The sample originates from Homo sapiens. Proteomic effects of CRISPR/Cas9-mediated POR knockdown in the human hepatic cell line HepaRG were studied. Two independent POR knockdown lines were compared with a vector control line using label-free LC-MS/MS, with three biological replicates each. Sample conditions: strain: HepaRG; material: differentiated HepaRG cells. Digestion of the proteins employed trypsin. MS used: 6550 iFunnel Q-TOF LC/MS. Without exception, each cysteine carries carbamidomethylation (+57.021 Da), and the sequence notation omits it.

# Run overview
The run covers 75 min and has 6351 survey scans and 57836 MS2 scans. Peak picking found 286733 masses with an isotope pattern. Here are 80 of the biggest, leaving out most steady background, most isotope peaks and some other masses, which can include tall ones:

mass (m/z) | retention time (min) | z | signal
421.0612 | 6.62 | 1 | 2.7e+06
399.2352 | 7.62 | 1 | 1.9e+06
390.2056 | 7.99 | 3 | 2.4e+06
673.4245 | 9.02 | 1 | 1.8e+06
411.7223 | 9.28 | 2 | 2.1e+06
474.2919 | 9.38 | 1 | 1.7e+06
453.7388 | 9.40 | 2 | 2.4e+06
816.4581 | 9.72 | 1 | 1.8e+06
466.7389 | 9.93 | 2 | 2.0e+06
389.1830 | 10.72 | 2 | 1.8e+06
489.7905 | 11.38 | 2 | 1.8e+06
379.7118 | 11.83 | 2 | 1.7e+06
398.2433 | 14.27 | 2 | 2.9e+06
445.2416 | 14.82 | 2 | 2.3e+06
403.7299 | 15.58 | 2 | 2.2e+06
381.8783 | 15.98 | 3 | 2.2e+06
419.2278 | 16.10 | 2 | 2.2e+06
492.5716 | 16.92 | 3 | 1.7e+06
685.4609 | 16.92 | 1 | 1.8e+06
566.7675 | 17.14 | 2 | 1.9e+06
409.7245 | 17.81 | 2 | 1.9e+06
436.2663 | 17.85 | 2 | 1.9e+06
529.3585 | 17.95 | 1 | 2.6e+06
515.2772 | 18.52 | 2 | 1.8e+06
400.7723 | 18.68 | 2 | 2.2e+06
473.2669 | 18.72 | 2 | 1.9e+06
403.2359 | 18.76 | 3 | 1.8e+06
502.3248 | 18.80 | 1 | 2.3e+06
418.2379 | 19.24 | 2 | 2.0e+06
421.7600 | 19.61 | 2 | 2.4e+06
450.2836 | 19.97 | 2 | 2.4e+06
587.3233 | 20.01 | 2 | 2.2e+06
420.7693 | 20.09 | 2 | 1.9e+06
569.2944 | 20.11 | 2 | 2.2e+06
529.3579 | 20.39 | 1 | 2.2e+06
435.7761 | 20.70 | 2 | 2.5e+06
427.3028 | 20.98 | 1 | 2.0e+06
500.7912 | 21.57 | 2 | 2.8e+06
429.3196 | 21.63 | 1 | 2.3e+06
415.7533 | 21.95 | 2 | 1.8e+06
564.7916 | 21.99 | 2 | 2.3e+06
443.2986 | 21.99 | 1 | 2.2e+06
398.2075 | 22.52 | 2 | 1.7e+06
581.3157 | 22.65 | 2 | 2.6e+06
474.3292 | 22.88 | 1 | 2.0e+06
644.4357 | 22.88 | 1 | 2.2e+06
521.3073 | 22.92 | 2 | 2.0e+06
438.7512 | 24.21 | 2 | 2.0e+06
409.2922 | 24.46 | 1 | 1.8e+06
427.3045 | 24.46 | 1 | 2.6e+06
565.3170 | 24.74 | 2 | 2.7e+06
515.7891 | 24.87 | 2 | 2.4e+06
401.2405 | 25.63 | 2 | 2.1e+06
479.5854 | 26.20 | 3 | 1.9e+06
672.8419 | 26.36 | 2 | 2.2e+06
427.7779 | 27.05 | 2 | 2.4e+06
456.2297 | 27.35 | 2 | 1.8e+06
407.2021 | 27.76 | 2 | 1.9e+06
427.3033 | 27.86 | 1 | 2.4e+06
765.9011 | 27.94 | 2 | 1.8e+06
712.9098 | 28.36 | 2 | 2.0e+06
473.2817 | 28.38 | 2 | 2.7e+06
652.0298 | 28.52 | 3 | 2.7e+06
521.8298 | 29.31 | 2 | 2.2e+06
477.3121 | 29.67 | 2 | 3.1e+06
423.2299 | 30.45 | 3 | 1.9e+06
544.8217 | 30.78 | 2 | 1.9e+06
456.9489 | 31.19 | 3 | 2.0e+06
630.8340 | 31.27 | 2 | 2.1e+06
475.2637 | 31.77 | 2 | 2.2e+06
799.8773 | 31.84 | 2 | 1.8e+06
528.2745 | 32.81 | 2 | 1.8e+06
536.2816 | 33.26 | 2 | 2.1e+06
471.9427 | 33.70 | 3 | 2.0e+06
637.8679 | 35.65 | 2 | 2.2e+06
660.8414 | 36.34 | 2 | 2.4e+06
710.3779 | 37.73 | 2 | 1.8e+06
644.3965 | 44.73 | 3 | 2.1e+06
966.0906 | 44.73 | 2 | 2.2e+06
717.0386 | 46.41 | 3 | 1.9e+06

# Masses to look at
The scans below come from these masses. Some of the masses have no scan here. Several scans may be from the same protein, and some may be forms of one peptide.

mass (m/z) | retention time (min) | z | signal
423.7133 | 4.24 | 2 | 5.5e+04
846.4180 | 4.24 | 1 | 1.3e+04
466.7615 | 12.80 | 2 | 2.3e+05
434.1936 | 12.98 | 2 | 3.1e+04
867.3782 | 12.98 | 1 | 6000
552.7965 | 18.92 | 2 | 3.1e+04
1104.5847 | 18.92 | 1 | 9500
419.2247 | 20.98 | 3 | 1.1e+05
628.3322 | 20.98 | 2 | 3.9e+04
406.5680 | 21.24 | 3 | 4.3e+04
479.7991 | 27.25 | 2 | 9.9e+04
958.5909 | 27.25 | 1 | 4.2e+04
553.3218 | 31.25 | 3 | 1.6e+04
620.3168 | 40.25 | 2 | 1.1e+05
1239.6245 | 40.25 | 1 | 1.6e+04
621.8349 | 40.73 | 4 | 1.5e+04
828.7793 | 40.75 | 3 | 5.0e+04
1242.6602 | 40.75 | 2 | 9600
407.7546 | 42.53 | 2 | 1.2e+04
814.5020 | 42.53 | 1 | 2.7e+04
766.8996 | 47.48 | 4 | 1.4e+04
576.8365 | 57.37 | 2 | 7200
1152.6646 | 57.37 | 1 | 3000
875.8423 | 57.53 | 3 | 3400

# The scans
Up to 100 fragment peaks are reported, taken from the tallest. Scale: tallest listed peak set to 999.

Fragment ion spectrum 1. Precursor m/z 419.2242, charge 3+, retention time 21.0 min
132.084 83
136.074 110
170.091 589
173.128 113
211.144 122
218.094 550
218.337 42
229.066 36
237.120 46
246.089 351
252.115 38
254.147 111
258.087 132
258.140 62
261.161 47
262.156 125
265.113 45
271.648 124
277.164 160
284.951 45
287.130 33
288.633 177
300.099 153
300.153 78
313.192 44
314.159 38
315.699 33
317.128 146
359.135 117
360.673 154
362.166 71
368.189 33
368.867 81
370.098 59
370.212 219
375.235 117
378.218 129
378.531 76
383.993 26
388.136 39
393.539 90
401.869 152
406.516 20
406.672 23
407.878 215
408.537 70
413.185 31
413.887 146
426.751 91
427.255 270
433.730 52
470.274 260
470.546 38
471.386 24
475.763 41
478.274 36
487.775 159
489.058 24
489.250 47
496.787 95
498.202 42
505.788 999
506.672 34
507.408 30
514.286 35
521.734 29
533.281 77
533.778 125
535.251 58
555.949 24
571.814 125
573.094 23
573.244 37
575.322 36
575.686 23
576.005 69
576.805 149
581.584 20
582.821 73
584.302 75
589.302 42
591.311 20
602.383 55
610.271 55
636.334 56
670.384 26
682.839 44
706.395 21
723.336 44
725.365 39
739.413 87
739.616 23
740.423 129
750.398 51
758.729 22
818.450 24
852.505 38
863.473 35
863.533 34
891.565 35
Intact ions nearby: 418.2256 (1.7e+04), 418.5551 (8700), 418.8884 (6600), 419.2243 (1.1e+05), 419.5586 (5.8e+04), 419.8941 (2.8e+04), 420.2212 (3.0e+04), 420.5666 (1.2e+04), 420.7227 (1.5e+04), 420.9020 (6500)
Fragment ions: a2 218.094, b2-NH3 229.066, b2 246.089, b3-NH3 300.099, y5++ 313.192, b3 317.128, y7++ 370.212, y3 375.235, y8++ 426.751, y9++ 470.274, b10-NH3++ 489.250, y10-H2O++ 496.787, y10++ 505.788, y7 739.413, y8 852.505
First choice: NMASLGGHIISR [99%]
Protein: Aldehyde oxidase (AOX1, Q06278)

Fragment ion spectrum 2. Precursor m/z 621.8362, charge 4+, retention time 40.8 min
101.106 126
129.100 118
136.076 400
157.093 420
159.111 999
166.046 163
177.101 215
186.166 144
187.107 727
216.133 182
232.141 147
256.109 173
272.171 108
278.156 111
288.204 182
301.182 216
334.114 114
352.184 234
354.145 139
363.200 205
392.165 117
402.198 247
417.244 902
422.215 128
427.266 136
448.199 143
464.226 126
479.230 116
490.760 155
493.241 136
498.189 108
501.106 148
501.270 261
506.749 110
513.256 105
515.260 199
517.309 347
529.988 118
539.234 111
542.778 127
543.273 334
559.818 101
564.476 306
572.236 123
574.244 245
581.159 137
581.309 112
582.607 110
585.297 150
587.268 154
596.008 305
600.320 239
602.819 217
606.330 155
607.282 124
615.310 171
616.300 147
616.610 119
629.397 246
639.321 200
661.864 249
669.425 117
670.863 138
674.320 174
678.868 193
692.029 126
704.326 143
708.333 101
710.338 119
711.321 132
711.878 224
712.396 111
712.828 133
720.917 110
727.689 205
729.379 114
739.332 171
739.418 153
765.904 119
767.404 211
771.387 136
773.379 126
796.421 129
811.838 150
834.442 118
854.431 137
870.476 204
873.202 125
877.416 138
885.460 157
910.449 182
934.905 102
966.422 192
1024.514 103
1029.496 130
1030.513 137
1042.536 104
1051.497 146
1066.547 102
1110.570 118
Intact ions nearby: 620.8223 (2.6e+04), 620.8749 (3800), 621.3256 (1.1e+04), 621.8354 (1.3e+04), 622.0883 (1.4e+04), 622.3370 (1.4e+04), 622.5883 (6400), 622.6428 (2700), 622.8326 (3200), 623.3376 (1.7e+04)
Fragment ions: immonium Y 136.076, a2 159.111, b2 187.107, y2 288.204, y3 417.244, b9-NH3++ 506.749, b9++ 515.260, y5 629.397, b12-H2O++ 661.864, b12++ 670.863, y12++ 678.868, y19+++ 712.396, y8-NH3 870.476, b9 1029.496, b10-H2O 1110.570
First choice: SVYAHFPINVVIQENGSLVEIR [90%]
Protein: Large ribosomal subunit protein uL6 (RPL9, P32969)

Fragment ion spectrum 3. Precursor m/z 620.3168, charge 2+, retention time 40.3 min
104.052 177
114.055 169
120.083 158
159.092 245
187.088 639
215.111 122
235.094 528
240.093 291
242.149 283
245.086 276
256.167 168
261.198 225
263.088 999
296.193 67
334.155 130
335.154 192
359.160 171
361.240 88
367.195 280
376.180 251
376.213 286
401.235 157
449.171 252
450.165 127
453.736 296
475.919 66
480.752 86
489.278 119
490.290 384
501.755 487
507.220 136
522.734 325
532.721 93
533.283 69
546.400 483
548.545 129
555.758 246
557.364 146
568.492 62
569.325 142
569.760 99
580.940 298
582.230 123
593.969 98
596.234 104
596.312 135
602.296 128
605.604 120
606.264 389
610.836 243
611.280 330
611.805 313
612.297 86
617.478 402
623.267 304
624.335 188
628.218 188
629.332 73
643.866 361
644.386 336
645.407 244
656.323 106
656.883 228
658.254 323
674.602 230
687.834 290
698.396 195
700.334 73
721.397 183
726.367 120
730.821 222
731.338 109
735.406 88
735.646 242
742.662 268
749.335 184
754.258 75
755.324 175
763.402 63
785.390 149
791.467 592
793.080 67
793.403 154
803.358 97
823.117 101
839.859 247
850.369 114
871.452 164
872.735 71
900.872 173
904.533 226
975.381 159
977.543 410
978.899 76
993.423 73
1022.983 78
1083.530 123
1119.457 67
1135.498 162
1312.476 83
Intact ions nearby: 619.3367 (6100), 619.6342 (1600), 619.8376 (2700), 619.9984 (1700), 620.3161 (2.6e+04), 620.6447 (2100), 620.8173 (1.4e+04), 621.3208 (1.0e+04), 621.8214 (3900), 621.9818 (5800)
Fragment ions: immonium M 104.052, immonium F 120.083, immonium W 159.092, a2 235.094, b2 263.088, y3 361.240, b3 449.171, y8++ 489.278, y5 557.364, b4 596.234, precursor-NH3++ 611.805, y6 644.386, y7 791.467, y8 977.543
First choice: MMWFSPVTLK [99%]
Protein: Aldehyde oxidase (AOX1, Q06278)

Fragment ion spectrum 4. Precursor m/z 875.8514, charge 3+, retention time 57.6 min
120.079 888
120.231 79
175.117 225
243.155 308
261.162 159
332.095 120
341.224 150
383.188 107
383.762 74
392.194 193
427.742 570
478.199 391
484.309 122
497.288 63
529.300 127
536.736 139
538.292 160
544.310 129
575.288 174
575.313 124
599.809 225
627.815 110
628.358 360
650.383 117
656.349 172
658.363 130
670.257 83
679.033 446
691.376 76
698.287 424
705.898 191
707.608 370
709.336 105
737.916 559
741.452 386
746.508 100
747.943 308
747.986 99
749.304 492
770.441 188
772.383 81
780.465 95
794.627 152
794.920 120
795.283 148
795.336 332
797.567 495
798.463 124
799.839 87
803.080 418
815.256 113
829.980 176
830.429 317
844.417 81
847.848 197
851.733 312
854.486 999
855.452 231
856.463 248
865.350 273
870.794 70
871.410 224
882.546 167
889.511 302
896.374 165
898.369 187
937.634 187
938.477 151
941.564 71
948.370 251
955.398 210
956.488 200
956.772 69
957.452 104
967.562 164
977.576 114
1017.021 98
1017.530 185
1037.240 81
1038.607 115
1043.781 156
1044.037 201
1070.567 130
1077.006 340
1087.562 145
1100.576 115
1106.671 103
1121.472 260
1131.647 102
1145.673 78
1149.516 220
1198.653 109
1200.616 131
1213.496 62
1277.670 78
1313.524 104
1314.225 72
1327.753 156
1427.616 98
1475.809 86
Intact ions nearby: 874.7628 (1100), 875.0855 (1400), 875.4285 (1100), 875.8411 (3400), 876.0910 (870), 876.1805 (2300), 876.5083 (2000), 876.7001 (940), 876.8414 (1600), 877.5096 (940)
Fragment ions: immonium F 120.079, y1 175.117, y9++ 427.742, b6 529.300, y6 544.310, b7 628.358, y7 658.363, b8 741.452, y15++ 747.943, b9-H2O 780.465, b9 798.463, y9 854.486, y10 967.562, y11 1038.607, b12 1131.647, b14 1327.753
First choice: SGLTGLVIGGLYPVFLAIPVNGGLAAR [90%]
Protein: Transmembrane protein 126A (TMEM126A, Q9H061)

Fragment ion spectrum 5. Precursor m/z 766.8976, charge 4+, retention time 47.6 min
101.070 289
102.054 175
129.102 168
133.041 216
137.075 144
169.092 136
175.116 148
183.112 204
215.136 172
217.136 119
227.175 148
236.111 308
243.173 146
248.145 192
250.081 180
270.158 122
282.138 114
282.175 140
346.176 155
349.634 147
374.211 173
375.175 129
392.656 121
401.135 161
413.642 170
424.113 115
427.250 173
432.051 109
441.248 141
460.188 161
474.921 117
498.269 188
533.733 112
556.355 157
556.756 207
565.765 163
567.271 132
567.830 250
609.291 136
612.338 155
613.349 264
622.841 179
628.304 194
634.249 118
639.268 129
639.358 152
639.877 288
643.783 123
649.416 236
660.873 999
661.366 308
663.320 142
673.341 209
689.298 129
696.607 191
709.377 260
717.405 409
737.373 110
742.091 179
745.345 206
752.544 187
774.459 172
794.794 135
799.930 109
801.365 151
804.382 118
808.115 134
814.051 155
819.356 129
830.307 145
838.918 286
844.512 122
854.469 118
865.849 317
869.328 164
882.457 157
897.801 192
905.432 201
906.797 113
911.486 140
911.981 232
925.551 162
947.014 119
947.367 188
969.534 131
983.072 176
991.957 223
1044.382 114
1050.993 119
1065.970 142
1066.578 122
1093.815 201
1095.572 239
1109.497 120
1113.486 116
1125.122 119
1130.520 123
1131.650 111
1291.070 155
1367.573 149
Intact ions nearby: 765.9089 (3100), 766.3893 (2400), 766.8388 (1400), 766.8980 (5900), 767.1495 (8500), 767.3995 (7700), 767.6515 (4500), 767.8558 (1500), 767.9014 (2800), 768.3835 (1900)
Fragment ions: immonium E 102.054, immonium C(cam) 133.041, y1 175.116, y4 556.355, y10++ 612.338, y11++ 660.873, y12++ 717.405, y15++ 911.486, y15++ isotope 911.981, b12-NH3 1113.486, b12 1130.520
First choice: DGNASGTTLLEALDCILPPTRPTDK[+43.0058]PLR [35%]
Protein: Elongation factor 1-alpha 1 (EEF1A1, P68104) (or a close relative), if the peptide is right

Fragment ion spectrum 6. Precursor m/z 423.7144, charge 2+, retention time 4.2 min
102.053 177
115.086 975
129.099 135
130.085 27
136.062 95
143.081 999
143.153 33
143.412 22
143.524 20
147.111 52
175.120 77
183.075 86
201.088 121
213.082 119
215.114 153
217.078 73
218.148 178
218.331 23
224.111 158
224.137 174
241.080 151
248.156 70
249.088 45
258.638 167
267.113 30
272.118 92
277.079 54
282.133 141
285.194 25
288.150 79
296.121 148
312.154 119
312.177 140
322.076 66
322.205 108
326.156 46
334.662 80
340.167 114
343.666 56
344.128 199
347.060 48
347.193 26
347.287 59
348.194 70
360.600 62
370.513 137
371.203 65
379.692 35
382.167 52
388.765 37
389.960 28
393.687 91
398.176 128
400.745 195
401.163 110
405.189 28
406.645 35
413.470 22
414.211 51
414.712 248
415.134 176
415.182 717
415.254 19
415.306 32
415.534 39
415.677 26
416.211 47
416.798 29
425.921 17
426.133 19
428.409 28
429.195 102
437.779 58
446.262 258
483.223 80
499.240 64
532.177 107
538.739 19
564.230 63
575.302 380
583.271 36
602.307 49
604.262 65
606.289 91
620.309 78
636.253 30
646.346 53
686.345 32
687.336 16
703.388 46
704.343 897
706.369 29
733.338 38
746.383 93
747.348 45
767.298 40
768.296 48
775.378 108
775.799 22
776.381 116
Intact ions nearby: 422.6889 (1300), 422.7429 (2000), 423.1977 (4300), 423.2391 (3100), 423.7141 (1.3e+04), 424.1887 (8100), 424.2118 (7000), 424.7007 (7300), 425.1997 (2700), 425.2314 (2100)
Fragment ions: immonium E 102.053, a2 115.086, y1-NH3 130.085, b2 143.081, y1 147.111, y2 218.148, b3 272.118, y5++ 288.150, y6-H2O++ 343.666, y3 347.193, b4 401.163, precursor-H2O++ 414.712, internal AEEV 429.195, y4 446.262, y5 575.302, y6 704.343, y7 775.378
First choice: AAEEVEAK [99%]
Protein: MICOS complex subunit MIC19 (CHCHD3, Q9NX63)

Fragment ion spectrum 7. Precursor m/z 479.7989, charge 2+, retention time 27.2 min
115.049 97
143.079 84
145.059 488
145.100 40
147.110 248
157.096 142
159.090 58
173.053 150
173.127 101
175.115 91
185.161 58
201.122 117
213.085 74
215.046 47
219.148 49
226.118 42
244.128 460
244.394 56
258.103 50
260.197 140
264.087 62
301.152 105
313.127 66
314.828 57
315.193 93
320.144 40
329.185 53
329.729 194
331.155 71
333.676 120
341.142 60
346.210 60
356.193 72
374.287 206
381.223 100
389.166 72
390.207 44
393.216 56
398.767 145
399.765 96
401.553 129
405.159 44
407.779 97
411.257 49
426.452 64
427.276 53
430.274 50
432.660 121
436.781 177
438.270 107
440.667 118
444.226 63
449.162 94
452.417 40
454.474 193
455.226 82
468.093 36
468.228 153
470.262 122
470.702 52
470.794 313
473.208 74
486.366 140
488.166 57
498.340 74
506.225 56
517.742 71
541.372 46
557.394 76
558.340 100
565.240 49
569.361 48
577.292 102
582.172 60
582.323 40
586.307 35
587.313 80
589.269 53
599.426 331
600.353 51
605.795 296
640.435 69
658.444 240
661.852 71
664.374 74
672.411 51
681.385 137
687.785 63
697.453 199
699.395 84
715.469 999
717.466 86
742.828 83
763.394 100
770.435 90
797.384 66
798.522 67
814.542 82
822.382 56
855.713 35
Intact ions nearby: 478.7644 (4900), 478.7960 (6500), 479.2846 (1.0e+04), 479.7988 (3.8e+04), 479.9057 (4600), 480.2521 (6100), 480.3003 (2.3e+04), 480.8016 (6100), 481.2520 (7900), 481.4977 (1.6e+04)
Fragment ions: b2 145.059, y1 147.110, b3-H2O 226.118, b3 244.128, y2 260.197, b4 301.152, y6++ 329.729, y8-H2O++ 398.767, y8++ 407.779, y9-H2O++ 427.276, b6-H2O 455.226, precursor-H2O++ 470.794, y4 486.366, y5 557.394, y6-H2O 640.435, y6 658.444, b8-H2O 681.385, y7-H2O 697.453, b8 699.395, y7 715.469, y8 814.542
First choice: SGVGTALLLK [99%]
Protein: Transferrin receptor protein 1 (TFRC, P02786)

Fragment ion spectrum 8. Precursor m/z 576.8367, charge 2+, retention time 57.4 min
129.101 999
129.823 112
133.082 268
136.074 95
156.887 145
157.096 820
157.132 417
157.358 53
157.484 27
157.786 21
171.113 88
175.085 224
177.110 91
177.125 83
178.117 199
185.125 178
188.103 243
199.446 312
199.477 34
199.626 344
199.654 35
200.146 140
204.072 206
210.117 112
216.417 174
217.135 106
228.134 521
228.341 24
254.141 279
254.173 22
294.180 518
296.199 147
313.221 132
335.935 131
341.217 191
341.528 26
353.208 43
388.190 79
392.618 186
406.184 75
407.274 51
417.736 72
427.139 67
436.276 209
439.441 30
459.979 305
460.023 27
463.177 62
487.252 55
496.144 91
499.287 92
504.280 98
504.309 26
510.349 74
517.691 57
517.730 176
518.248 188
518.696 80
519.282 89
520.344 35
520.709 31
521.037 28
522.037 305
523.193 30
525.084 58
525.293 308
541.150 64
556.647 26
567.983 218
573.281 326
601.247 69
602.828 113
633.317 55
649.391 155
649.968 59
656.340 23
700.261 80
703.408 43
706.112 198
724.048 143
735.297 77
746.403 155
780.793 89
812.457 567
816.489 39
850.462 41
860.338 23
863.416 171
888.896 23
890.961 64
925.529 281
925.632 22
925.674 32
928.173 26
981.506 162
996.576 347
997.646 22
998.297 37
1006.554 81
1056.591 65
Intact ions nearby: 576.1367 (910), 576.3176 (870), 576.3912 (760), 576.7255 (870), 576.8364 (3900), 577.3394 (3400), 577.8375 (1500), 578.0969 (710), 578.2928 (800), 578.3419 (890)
Fragment ions: a1 129.101, immonium Y 136.074, b1 157.096, b2 228.134, y2 294.180, a3 313.221, b3 341.217, b4 504.280, internal IYEL 519.282, y4 520.344, b5 633.317, y5 649.391, b6 746.403, y6 812.457, y7 925.529, y8 996.576, b8 1006.554
First choice: [+43.0058]-IAIYELLFK [90%]
Protein: Small ribosomal subunit protein eS10 (RPS10, P46783)

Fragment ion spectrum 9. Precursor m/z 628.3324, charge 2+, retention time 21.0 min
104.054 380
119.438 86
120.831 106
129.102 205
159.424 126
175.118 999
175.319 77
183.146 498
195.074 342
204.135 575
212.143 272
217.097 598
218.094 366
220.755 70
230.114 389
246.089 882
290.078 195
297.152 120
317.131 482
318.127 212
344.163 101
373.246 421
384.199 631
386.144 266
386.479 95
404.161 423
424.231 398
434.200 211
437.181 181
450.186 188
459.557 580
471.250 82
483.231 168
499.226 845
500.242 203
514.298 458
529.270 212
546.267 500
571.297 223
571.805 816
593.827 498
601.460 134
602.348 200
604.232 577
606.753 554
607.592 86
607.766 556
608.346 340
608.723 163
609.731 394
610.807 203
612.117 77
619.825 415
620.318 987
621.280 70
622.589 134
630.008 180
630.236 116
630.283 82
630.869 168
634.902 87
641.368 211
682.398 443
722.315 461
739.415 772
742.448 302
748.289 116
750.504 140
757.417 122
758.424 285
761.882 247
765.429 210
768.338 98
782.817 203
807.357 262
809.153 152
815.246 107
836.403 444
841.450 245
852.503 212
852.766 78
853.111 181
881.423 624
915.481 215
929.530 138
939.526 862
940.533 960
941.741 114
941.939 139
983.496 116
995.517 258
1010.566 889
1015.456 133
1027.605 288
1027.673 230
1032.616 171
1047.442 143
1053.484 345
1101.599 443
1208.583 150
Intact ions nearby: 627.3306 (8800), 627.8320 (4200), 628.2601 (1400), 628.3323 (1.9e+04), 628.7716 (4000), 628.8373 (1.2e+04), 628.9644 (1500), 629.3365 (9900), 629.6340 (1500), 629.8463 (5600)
The same neutral mass as scan 1, at another charge and at about the same time. Shared peaks include that scan's b2, b3, y7 and y8.
Fragment ions: immonium M 104.054, y1 175.118, a2 218.094, b2 246.089, b3 317.131, b4-H2O 386.144, b4 404.161, b5-H2O 499.226, y11++ 571.297, y5-NH3 608.346, precursor-NH3++ 619.825, y6 682.398, y7 739.415, b8 768.338, y8 852.503, b9 881.423, y9 939.526, y9 isotope 940.533, y10 1010.566
First choice: NMASLGGHIISR [99%]
Protein: Aldehyde oxidase (AOX1, Q06278)

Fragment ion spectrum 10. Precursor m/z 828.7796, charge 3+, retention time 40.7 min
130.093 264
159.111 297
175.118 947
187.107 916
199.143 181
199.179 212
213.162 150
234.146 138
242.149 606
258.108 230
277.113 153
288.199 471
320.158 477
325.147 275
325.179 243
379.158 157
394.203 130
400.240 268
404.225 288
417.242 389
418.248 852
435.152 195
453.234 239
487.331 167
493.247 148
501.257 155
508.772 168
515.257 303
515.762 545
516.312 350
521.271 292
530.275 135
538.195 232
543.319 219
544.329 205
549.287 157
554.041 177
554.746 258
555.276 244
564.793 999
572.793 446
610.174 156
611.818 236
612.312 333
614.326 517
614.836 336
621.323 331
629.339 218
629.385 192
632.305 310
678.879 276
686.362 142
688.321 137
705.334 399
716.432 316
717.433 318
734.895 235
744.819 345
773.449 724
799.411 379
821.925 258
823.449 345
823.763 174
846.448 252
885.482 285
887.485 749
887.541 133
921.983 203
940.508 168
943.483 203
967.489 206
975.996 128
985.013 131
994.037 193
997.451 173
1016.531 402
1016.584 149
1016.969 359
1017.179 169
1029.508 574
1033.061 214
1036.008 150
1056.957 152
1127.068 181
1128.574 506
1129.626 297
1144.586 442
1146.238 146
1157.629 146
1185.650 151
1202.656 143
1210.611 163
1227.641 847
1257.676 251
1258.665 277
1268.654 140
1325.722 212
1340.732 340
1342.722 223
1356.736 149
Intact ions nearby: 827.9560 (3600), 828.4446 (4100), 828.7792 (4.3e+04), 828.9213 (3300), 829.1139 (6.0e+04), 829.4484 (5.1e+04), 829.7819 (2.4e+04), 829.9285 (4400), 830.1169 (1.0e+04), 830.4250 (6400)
Same neutral mass as scan 2, at another charge and at about the same time. Shared peaks include that scan's b2, b9, b9++, y2, y3, y5 and y12++.
Fragment ions: a2 159.111, y1 175.118, b2 187.107, internal VV 199.143, internal IQ 242.149, internal QE 258.108, y2 288.199, y3 417.242, y9++ 508.772, b9++ 515.257, y4 516.312, b10++ 564.793, y10++ 572.793, b11++ 614.326, y11++ 629.339, y5 629.385, y12++ 678.879, b6 705.334, y6 716.432, b13++ 734.895, y7 773.449, b14++ 799.411, y8 887.485, b18-H2O++ 975.996, b18++ 985.013, y9 1016.531, b9 1029.508, b10 1128.574, y10 1144.586, b11-NH3 1210.611, b11 1227.641, y11 1257.676, b12 1340.732, y12 1356.736
First choice: SVYAHFPINVVIQENGSLVEIR [99%]
Protein: Large ribosomal subunit protein uL6 (RPL9, P32969)

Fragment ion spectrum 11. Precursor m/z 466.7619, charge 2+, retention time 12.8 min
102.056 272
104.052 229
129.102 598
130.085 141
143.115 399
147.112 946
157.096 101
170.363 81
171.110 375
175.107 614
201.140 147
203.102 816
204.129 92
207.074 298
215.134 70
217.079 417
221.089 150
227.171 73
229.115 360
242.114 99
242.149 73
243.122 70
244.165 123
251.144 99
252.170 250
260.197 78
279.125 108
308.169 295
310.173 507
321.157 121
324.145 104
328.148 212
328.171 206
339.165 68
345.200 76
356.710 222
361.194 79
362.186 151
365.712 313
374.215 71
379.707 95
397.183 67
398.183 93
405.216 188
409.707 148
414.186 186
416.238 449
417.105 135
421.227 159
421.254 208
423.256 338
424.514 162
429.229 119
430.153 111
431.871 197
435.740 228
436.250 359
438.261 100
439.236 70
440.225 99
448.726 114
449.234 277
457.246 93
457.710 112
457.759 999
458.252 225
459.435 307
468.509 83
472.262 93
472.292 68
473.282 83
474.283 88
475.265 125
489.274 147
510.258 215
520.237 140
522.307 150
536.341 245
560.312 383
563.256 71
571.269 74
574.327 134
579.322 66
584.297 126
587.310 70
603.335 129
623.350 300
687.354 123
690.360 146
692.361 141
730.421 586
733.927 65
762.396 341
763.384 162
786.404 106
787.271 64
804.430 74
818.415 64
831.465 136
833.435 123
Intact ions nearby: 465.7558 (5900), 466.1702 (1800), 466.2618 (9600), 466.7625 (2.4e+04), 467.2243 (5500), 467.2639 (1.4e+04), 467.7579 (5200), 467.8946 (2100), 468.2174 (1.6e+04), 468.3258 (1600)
Fragment ions: y1-H2O 129.102, y1-NH3 130.085, y1 147.112, a2 175.107, b2 203.102, b3-H2O 242.114, internal GHL 308.169, y2 310.173, y6++ 365.712, b4 397.183, y7++ 416.238, internal GHLI 421.254, y3 423.256, precursor-H2O++ 457.759, precursor-NH3++ 458.252, b5 510.258, y4 536.341, b6 623.350, y6 730.421, b7 786.404, y7 831.465
First choice: TTGHLIYK [99%]
Protein: Elongation factor 1-alpha 1 (EEF1A1, P68104) (or a close relative)

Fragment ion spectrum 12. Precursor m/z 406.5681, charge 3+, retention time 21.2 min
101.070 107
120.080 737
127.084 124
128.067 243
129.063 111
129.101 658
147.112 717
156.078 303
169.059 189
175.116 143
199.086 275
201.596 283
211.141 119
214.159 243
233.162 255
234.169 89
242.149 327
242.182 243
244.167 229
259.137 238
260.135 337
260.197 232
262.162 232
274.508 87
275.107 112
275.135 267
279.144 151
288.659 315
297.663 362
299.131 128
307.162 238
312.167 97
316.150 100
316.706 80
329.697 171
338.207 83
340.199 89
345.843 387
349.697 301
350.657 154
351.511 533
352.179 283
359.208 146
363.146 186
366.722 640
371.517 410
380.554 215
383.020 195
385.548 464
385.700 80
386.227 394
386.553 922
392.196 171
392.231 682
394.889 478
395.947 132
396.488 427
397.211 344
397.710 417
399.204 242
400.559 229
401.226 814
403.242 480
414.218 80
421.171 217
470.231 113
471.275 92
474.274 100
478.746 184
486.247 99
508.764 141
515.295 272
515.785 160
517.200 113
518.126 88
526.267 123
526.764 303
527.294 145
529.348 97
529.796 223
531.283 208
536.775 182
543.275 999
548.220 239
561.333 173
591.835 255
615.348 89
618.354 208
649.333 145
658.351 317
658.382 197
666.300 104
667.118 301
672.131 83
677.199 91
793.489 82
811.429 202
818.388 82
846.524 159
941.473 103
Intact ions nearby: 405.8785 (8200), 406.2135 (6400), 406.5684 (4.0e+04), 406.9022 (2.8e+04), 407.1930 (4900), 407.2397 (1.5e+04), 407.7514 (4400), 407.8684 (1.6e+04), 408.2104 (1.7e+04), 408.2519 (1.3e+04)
Fragment ions: immonium F 120.080, y1-H2O 129.101, y1 147.112, b2 242.182, y2 260.197, y5-NH3++ 329.697, y5++ 338.207, y6++ 366.722, b7-H2O++ 397.211, b7-NH3++ 397.710, precursor-H2O+++ 400.559, b4 486.247, b9-H2O++ 527.294, y9-NH3++ 536.775, b5 543.275, y4-NH3 561.333, y5-NH3 658.382, b7 811.429, b8-NH3 941.473
First choice: KLEDGPK[+43.0058]FLK [90%]
Protein: Elongation factor 1-alpha 1 (EEF1A1, P68104) (or a close relative)

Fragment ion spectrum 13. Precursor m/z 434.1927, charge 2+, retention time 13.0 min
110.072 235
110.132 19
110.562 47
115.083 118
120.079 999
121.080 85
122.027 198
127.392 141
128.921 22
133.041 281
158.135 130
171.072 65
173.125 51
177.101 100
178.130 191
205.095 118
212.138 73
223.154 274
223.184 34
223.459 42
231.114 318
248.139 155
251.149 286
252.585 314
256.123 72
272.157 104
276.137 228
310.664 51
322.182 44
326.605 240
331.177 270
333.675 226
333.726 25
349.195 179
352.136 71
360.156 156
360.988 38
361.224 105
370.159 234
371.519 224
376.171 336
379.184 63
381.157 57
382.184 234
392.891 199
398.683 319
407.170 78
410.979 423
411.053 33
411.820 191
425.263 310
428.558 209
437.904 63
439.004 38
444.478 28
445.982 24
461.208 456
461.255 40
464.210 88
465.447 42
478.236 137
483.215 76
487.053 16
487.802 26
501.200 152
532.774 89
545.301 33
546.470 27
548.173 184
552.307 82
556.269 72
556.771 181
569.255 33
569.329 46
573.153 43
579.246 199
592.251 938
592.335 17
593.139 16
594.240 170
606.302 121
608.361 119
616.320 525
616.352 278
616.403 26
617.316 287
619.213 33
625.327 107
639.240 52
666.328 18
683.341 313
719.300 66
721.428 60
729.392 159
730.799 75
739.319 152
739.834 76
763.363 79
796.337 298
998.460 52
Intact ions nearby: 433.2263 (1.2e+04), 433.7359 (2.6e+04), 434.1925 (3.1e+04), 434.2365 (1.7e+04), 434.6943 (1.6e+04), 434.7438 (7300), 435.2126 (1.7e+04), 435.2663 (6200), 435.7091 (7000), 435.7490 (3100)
Fragment ions: immonium F 120.079, a3 248.139, b3 276.137, y6++ 370.159, b4 407.170, y4 461.208, y5 592.251, b6-NH3 619.213, y6 739.319, y7 796.337
First choice: AGFMNDGR [95%]
Protein: Aldehyde oxidase (AOX1, Q06278)

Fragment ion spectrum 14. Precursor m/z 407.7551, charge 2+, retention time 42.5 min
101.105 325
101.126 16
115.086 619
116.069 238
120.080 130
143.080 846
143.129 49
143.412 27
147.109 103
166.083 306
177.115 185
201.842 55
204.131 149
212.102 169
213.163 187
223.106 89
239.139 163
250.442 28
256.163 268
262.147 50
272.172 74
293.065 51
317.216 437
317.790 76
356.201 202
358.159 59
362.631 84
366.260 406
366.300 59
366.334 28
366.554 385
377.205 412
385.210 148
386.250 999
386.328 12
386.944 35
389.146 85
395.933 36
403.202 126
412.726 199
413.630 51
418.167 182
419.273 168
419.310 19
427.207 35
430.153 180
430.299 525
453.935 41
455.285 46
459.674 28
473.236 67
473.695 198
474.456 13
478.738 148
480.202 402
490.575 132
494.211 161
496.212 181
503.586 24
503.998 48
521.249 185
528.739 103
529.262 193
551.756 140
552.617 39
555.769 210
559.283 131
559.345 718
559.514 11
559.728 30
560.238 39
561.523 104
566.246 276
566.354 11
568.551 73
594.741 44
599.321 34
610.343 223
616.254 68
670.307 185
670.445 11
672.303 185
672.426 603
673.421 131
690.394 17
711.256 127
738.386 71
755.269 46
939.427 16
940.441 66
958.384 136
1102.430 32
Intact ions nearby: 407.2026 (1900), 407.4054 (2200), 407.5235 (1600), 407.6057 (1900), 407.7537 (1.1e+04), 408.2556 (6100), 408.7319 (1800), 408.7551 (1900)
Fragment ions: immonium K 101.105, a1 115.086, b1 143.080, y2 204.131, b2 256.163, y3 317.216, b3 385.210, y4 430.299, y5 559.345, y6 672.426
First choice: [+43.0058]-VLEILGK [85%]
Protein: Nicotinamide phosphoribosyltransferase (NAMPT, P43490)

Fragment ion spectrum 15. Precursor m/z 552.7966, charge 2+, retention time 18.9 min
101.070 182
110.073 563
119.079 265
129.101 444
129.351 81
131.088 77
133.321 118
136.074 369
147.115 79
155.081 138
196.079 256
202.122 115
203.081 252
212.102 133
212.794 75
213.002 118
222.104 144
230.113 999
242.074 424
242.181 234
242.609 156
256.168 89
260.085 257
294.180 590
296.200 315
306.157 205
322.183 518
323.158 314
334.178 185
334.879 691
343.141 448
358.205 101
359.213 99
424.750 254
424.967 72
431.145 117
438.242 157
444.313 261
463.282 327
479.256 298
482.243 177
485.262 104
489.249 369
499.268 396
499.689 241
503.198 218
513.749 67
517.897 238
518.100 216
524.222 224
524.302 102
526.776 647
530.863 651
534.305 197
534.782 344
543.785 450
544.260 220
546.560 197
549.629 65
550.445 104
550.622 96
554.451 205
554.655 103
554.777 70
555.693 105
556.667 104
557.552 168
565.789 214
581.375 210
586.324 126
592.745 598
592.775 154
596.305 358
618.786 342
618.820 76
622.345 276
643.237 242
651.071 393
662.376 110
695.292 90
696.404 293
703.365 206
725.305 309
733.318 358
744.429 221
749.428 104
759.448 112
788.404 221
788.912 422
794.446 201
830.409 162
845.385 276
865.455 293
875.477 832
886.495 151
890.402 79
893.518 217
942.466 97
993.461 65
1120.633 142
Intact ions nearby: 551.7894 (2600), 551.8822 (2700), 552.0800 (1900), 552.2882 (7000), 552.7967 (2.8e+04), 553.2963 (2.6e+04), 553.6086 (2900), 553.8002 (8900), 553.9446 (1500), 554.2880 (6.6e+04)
Fragment ions: immonium Q 101.070, immonium H 110.073, y1-H2O 129.101, immonium Y 136.074, y1 147.115, a2 202.122, b2-H2O 212.102, b2 230.113, b3-H2O 343.141, y7++ 438.242, y4 444.313, b4 524.222, precursor-H2O++ 543.785, y5 581.375, y6 744.429, b7 845.385, y7 875.477
First choice: TQMYHALLK [99%]
Protein: Aldehyde oxidase (AOX1, Q06278)

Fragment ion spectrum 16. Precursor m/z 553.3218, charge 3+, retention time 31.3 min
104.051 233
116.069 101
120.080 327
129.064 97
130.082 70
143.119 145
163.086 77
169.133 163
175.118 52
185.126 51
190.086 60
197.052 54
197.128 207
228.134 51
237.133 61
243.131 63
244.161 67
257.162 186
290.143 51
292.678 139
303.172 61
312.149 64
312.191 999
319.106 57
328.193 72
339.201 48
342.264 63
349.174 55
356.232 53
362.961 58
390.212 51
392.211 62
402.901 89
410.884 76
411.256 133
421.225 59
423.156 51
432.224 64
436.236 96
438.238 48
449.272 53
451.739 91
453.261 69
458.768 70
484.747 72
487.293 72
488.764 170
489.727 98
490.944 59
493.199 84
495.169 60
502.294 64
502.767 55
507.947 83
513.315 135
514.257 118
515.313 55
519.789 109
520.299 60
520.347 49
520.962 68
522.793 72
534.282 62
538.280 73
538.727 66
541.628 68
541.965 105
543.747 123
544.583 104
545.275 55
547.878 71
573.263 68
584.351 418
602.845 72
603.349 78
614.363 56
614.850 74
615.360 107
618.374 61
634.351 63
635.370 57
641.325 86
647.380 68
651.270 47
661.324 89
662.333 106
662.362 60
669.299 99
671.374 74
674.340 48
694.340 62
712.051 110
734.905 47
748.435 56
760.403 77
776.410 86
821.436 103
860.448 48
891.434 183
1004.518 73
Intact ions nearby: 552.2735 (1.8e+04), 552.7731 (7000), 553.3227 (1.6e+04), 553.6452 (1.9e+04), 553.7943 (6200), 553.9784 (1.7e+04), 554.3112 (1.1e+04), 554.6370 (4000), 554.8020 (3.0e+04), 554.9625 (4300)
Fragment ions: none
First choice: unassigned

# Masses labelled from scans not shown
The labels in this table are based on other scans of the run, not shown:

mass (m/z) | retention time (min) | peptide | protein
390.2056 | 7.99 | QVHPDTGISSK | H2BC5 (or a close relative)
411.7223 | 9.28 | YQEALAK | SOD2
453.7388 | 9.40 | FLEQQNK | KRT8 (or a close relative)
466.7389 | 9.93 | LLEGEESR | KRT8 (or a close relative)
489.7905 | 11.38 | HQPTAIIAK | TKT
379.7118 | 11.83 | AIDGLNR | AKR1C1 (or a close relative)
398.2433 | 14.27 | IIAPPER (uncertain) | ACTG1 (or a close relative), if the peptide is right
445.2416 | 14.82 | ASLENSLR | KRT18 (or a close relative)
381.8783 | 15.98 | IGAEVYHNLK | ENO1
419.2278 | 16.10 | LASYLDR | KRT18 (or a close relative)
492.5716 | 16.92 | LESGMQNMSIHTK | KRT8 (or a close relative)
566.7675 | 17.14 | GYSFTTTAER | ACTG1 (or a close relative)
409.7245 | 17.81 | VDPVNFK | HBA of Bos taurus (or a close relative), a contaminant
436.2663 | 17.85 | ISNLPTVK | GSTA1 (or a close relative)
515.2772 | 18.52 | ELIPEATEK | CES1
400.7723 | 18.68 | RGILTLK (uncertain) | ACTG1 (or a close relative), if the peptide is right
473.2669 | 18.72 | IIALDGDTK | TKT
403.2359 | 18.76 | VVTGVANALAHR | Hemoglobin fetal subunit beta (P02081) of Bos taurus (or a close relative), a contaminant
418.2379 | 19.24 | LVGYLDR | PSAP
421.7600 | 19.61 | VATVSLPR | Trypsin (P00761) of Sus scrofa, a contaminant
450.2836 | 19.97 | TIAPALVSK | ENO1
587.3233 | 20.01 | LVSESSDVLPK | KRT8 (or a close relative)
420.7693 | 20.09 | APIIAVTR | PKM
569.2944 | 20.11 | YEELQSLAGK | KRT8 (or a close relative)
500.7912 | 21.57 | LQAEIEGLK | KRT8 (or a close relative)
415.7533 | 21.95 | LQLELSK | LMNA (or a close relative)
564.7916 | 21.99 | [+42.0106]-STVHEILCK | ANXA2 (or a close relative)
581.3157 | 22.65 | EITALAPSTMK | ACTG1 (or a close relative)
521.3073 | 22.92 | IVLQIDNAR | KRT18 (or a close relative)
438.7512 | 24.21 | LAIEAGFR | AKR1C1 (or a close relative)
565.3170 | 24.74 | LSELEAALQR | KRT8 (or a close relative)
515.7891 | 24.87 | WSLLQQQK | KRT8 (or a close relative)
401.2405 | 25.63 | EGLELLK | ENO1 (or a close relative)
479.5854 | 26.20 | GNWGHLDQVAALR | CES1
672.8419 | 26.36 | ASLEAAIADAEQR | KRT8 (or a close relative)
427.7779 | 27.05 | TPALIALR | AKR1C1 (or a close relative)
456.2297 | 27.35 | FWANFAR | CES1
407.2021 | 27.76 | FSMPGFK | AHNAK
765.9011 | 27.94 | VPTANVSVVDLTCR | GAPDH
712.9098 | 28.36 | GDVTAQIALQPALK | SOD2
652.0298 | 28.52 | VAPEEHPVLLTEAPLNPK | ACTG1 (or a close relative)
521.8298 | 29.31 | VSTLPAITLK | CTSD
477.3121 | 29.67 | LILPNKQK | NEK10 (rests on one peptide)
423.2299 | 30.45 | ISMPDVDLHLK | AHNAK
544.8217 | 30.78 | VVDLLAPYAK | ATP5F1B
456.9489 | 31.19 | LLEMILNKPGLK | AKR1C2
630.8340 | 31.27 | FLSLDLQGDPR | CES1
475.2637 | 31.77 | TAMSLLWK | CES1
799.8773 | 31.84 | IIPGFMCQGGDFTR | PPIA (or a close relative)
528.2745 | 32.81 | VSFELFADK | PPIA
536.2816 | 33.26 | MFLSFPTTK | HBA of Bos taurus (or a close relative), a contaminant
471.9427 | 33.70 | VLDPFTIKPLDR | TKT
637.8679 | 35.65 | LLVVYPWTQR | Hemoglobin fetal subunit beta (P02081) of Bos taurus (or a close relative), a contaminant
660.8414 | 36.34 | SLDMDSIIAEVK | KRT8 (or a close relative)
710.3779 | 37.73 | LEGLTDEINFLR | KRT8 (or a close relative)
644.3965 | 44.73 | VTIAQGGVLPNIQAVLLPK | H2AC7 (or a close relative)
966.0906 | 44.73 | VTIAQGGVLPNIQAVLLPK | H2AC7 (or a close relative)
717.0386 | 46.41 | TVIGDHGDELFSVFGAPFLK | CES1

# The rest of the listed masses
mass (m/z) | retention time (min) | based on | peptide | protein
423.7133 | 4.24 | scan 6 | AAEEVEAK | CHCHD3
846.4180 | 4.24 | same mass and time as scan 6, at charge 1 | AAEEVEAK | CHCHD3
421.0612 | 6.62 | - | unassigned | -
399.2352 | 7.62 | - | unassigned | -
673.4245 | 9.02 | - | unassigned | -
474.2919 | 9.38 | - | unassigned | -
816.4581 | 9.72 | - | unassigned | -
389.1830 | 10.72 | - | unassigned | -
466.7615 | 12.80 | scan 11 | TTGHLIYK | EEF1A1 (or a close relative)
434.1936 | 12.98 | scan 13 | AGFMNDGR | AOX1
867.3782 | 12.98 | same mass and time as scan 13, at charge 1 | AGFMNDGR | AOX1
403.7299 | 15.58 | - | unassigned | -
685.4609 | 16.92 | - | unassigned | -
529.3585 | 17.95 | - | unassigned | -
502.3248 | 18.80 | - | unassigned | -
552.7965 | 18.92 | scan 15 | TQMYHALLK | AOX1
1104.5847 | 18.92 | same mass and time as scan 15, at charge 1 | TQMYHALLK | AOX1
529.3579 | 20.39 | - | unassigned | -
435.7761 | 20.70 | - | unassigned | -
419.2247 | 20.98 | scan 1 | NMASLGGHIISR | AOX1
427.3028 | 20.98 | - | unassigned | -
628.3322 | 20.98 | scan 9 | NMASLGGHIISR | AOX1
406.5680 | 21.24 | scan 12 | KLEDGPK[+43.0058]FLK | EEF1A1 (or a close relative)
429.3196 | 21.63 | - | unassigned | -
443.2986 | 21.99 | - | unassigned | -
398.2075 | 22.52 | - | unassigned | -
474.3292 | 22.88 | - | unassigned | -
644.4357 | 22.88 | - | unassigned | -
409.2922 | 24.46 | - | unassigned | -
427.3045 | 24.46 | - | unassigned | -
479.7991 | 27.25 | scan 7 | SGVGTALLLK | TFRC
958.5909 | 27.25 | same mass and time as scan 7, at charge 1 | SGVGTALLLK | TFRC
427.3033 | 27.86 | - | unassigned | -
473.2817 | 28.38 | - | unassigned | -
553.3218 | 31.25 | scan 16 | unassigned | -
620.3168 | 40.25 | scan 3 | MMWFSPVTLK | AOX1
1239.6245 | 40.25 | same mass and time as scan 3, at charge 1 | MMWFSPVTLK | AOX1
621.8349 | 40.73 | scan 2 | SVYAHFPINVVIQENGSLVEIR | RPL9
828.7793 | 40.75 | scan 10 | SVYAHFPINVVIQENGSLVEIR | RPL9
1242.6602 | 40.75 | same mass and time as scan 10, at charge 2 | SVYAHFPINVVIQENGSLVEIR | RPL9
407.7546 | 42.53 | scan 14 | [+43.0058]-VLEILGK | NAMPT
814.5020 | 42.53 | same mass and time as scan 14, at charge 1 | [+43.0058]-VLEILGK | NAMPT
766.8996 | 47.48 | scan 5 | DGNASGTTLLEALDCILPPTRPTDK[+43.0058]PLR (only a guess) | EEF1A1 (or a close relative), if the peptide is right
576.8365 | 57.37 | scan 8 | [+43.0058]-IAIYELLFK | RPS10
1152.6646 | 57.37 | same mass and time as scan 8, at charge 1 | [+43.0058]-IAIYELLFK | RPS10
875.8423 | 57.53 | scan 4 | SGLTGLVIGGLYPVFLAIPVNGGLAAR | TMEM126A

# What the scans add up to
- Scans 1, 3, 9, 13 and 15: 4 peptides of Aldehyde oxidase (AOX1, Q06278). These scans cover residues 241-250, 331-339, 351-362 and 857-864 of its 1338 residues.
- Scans 11 and 12: 2 peptides of Elongation factor 1-alpha 1 (EEF1A1, P68104). These scans cover residues 23-30 and 386-395 of its 462 residues. Each could also come from a close relative. Scan 5 may belong here too.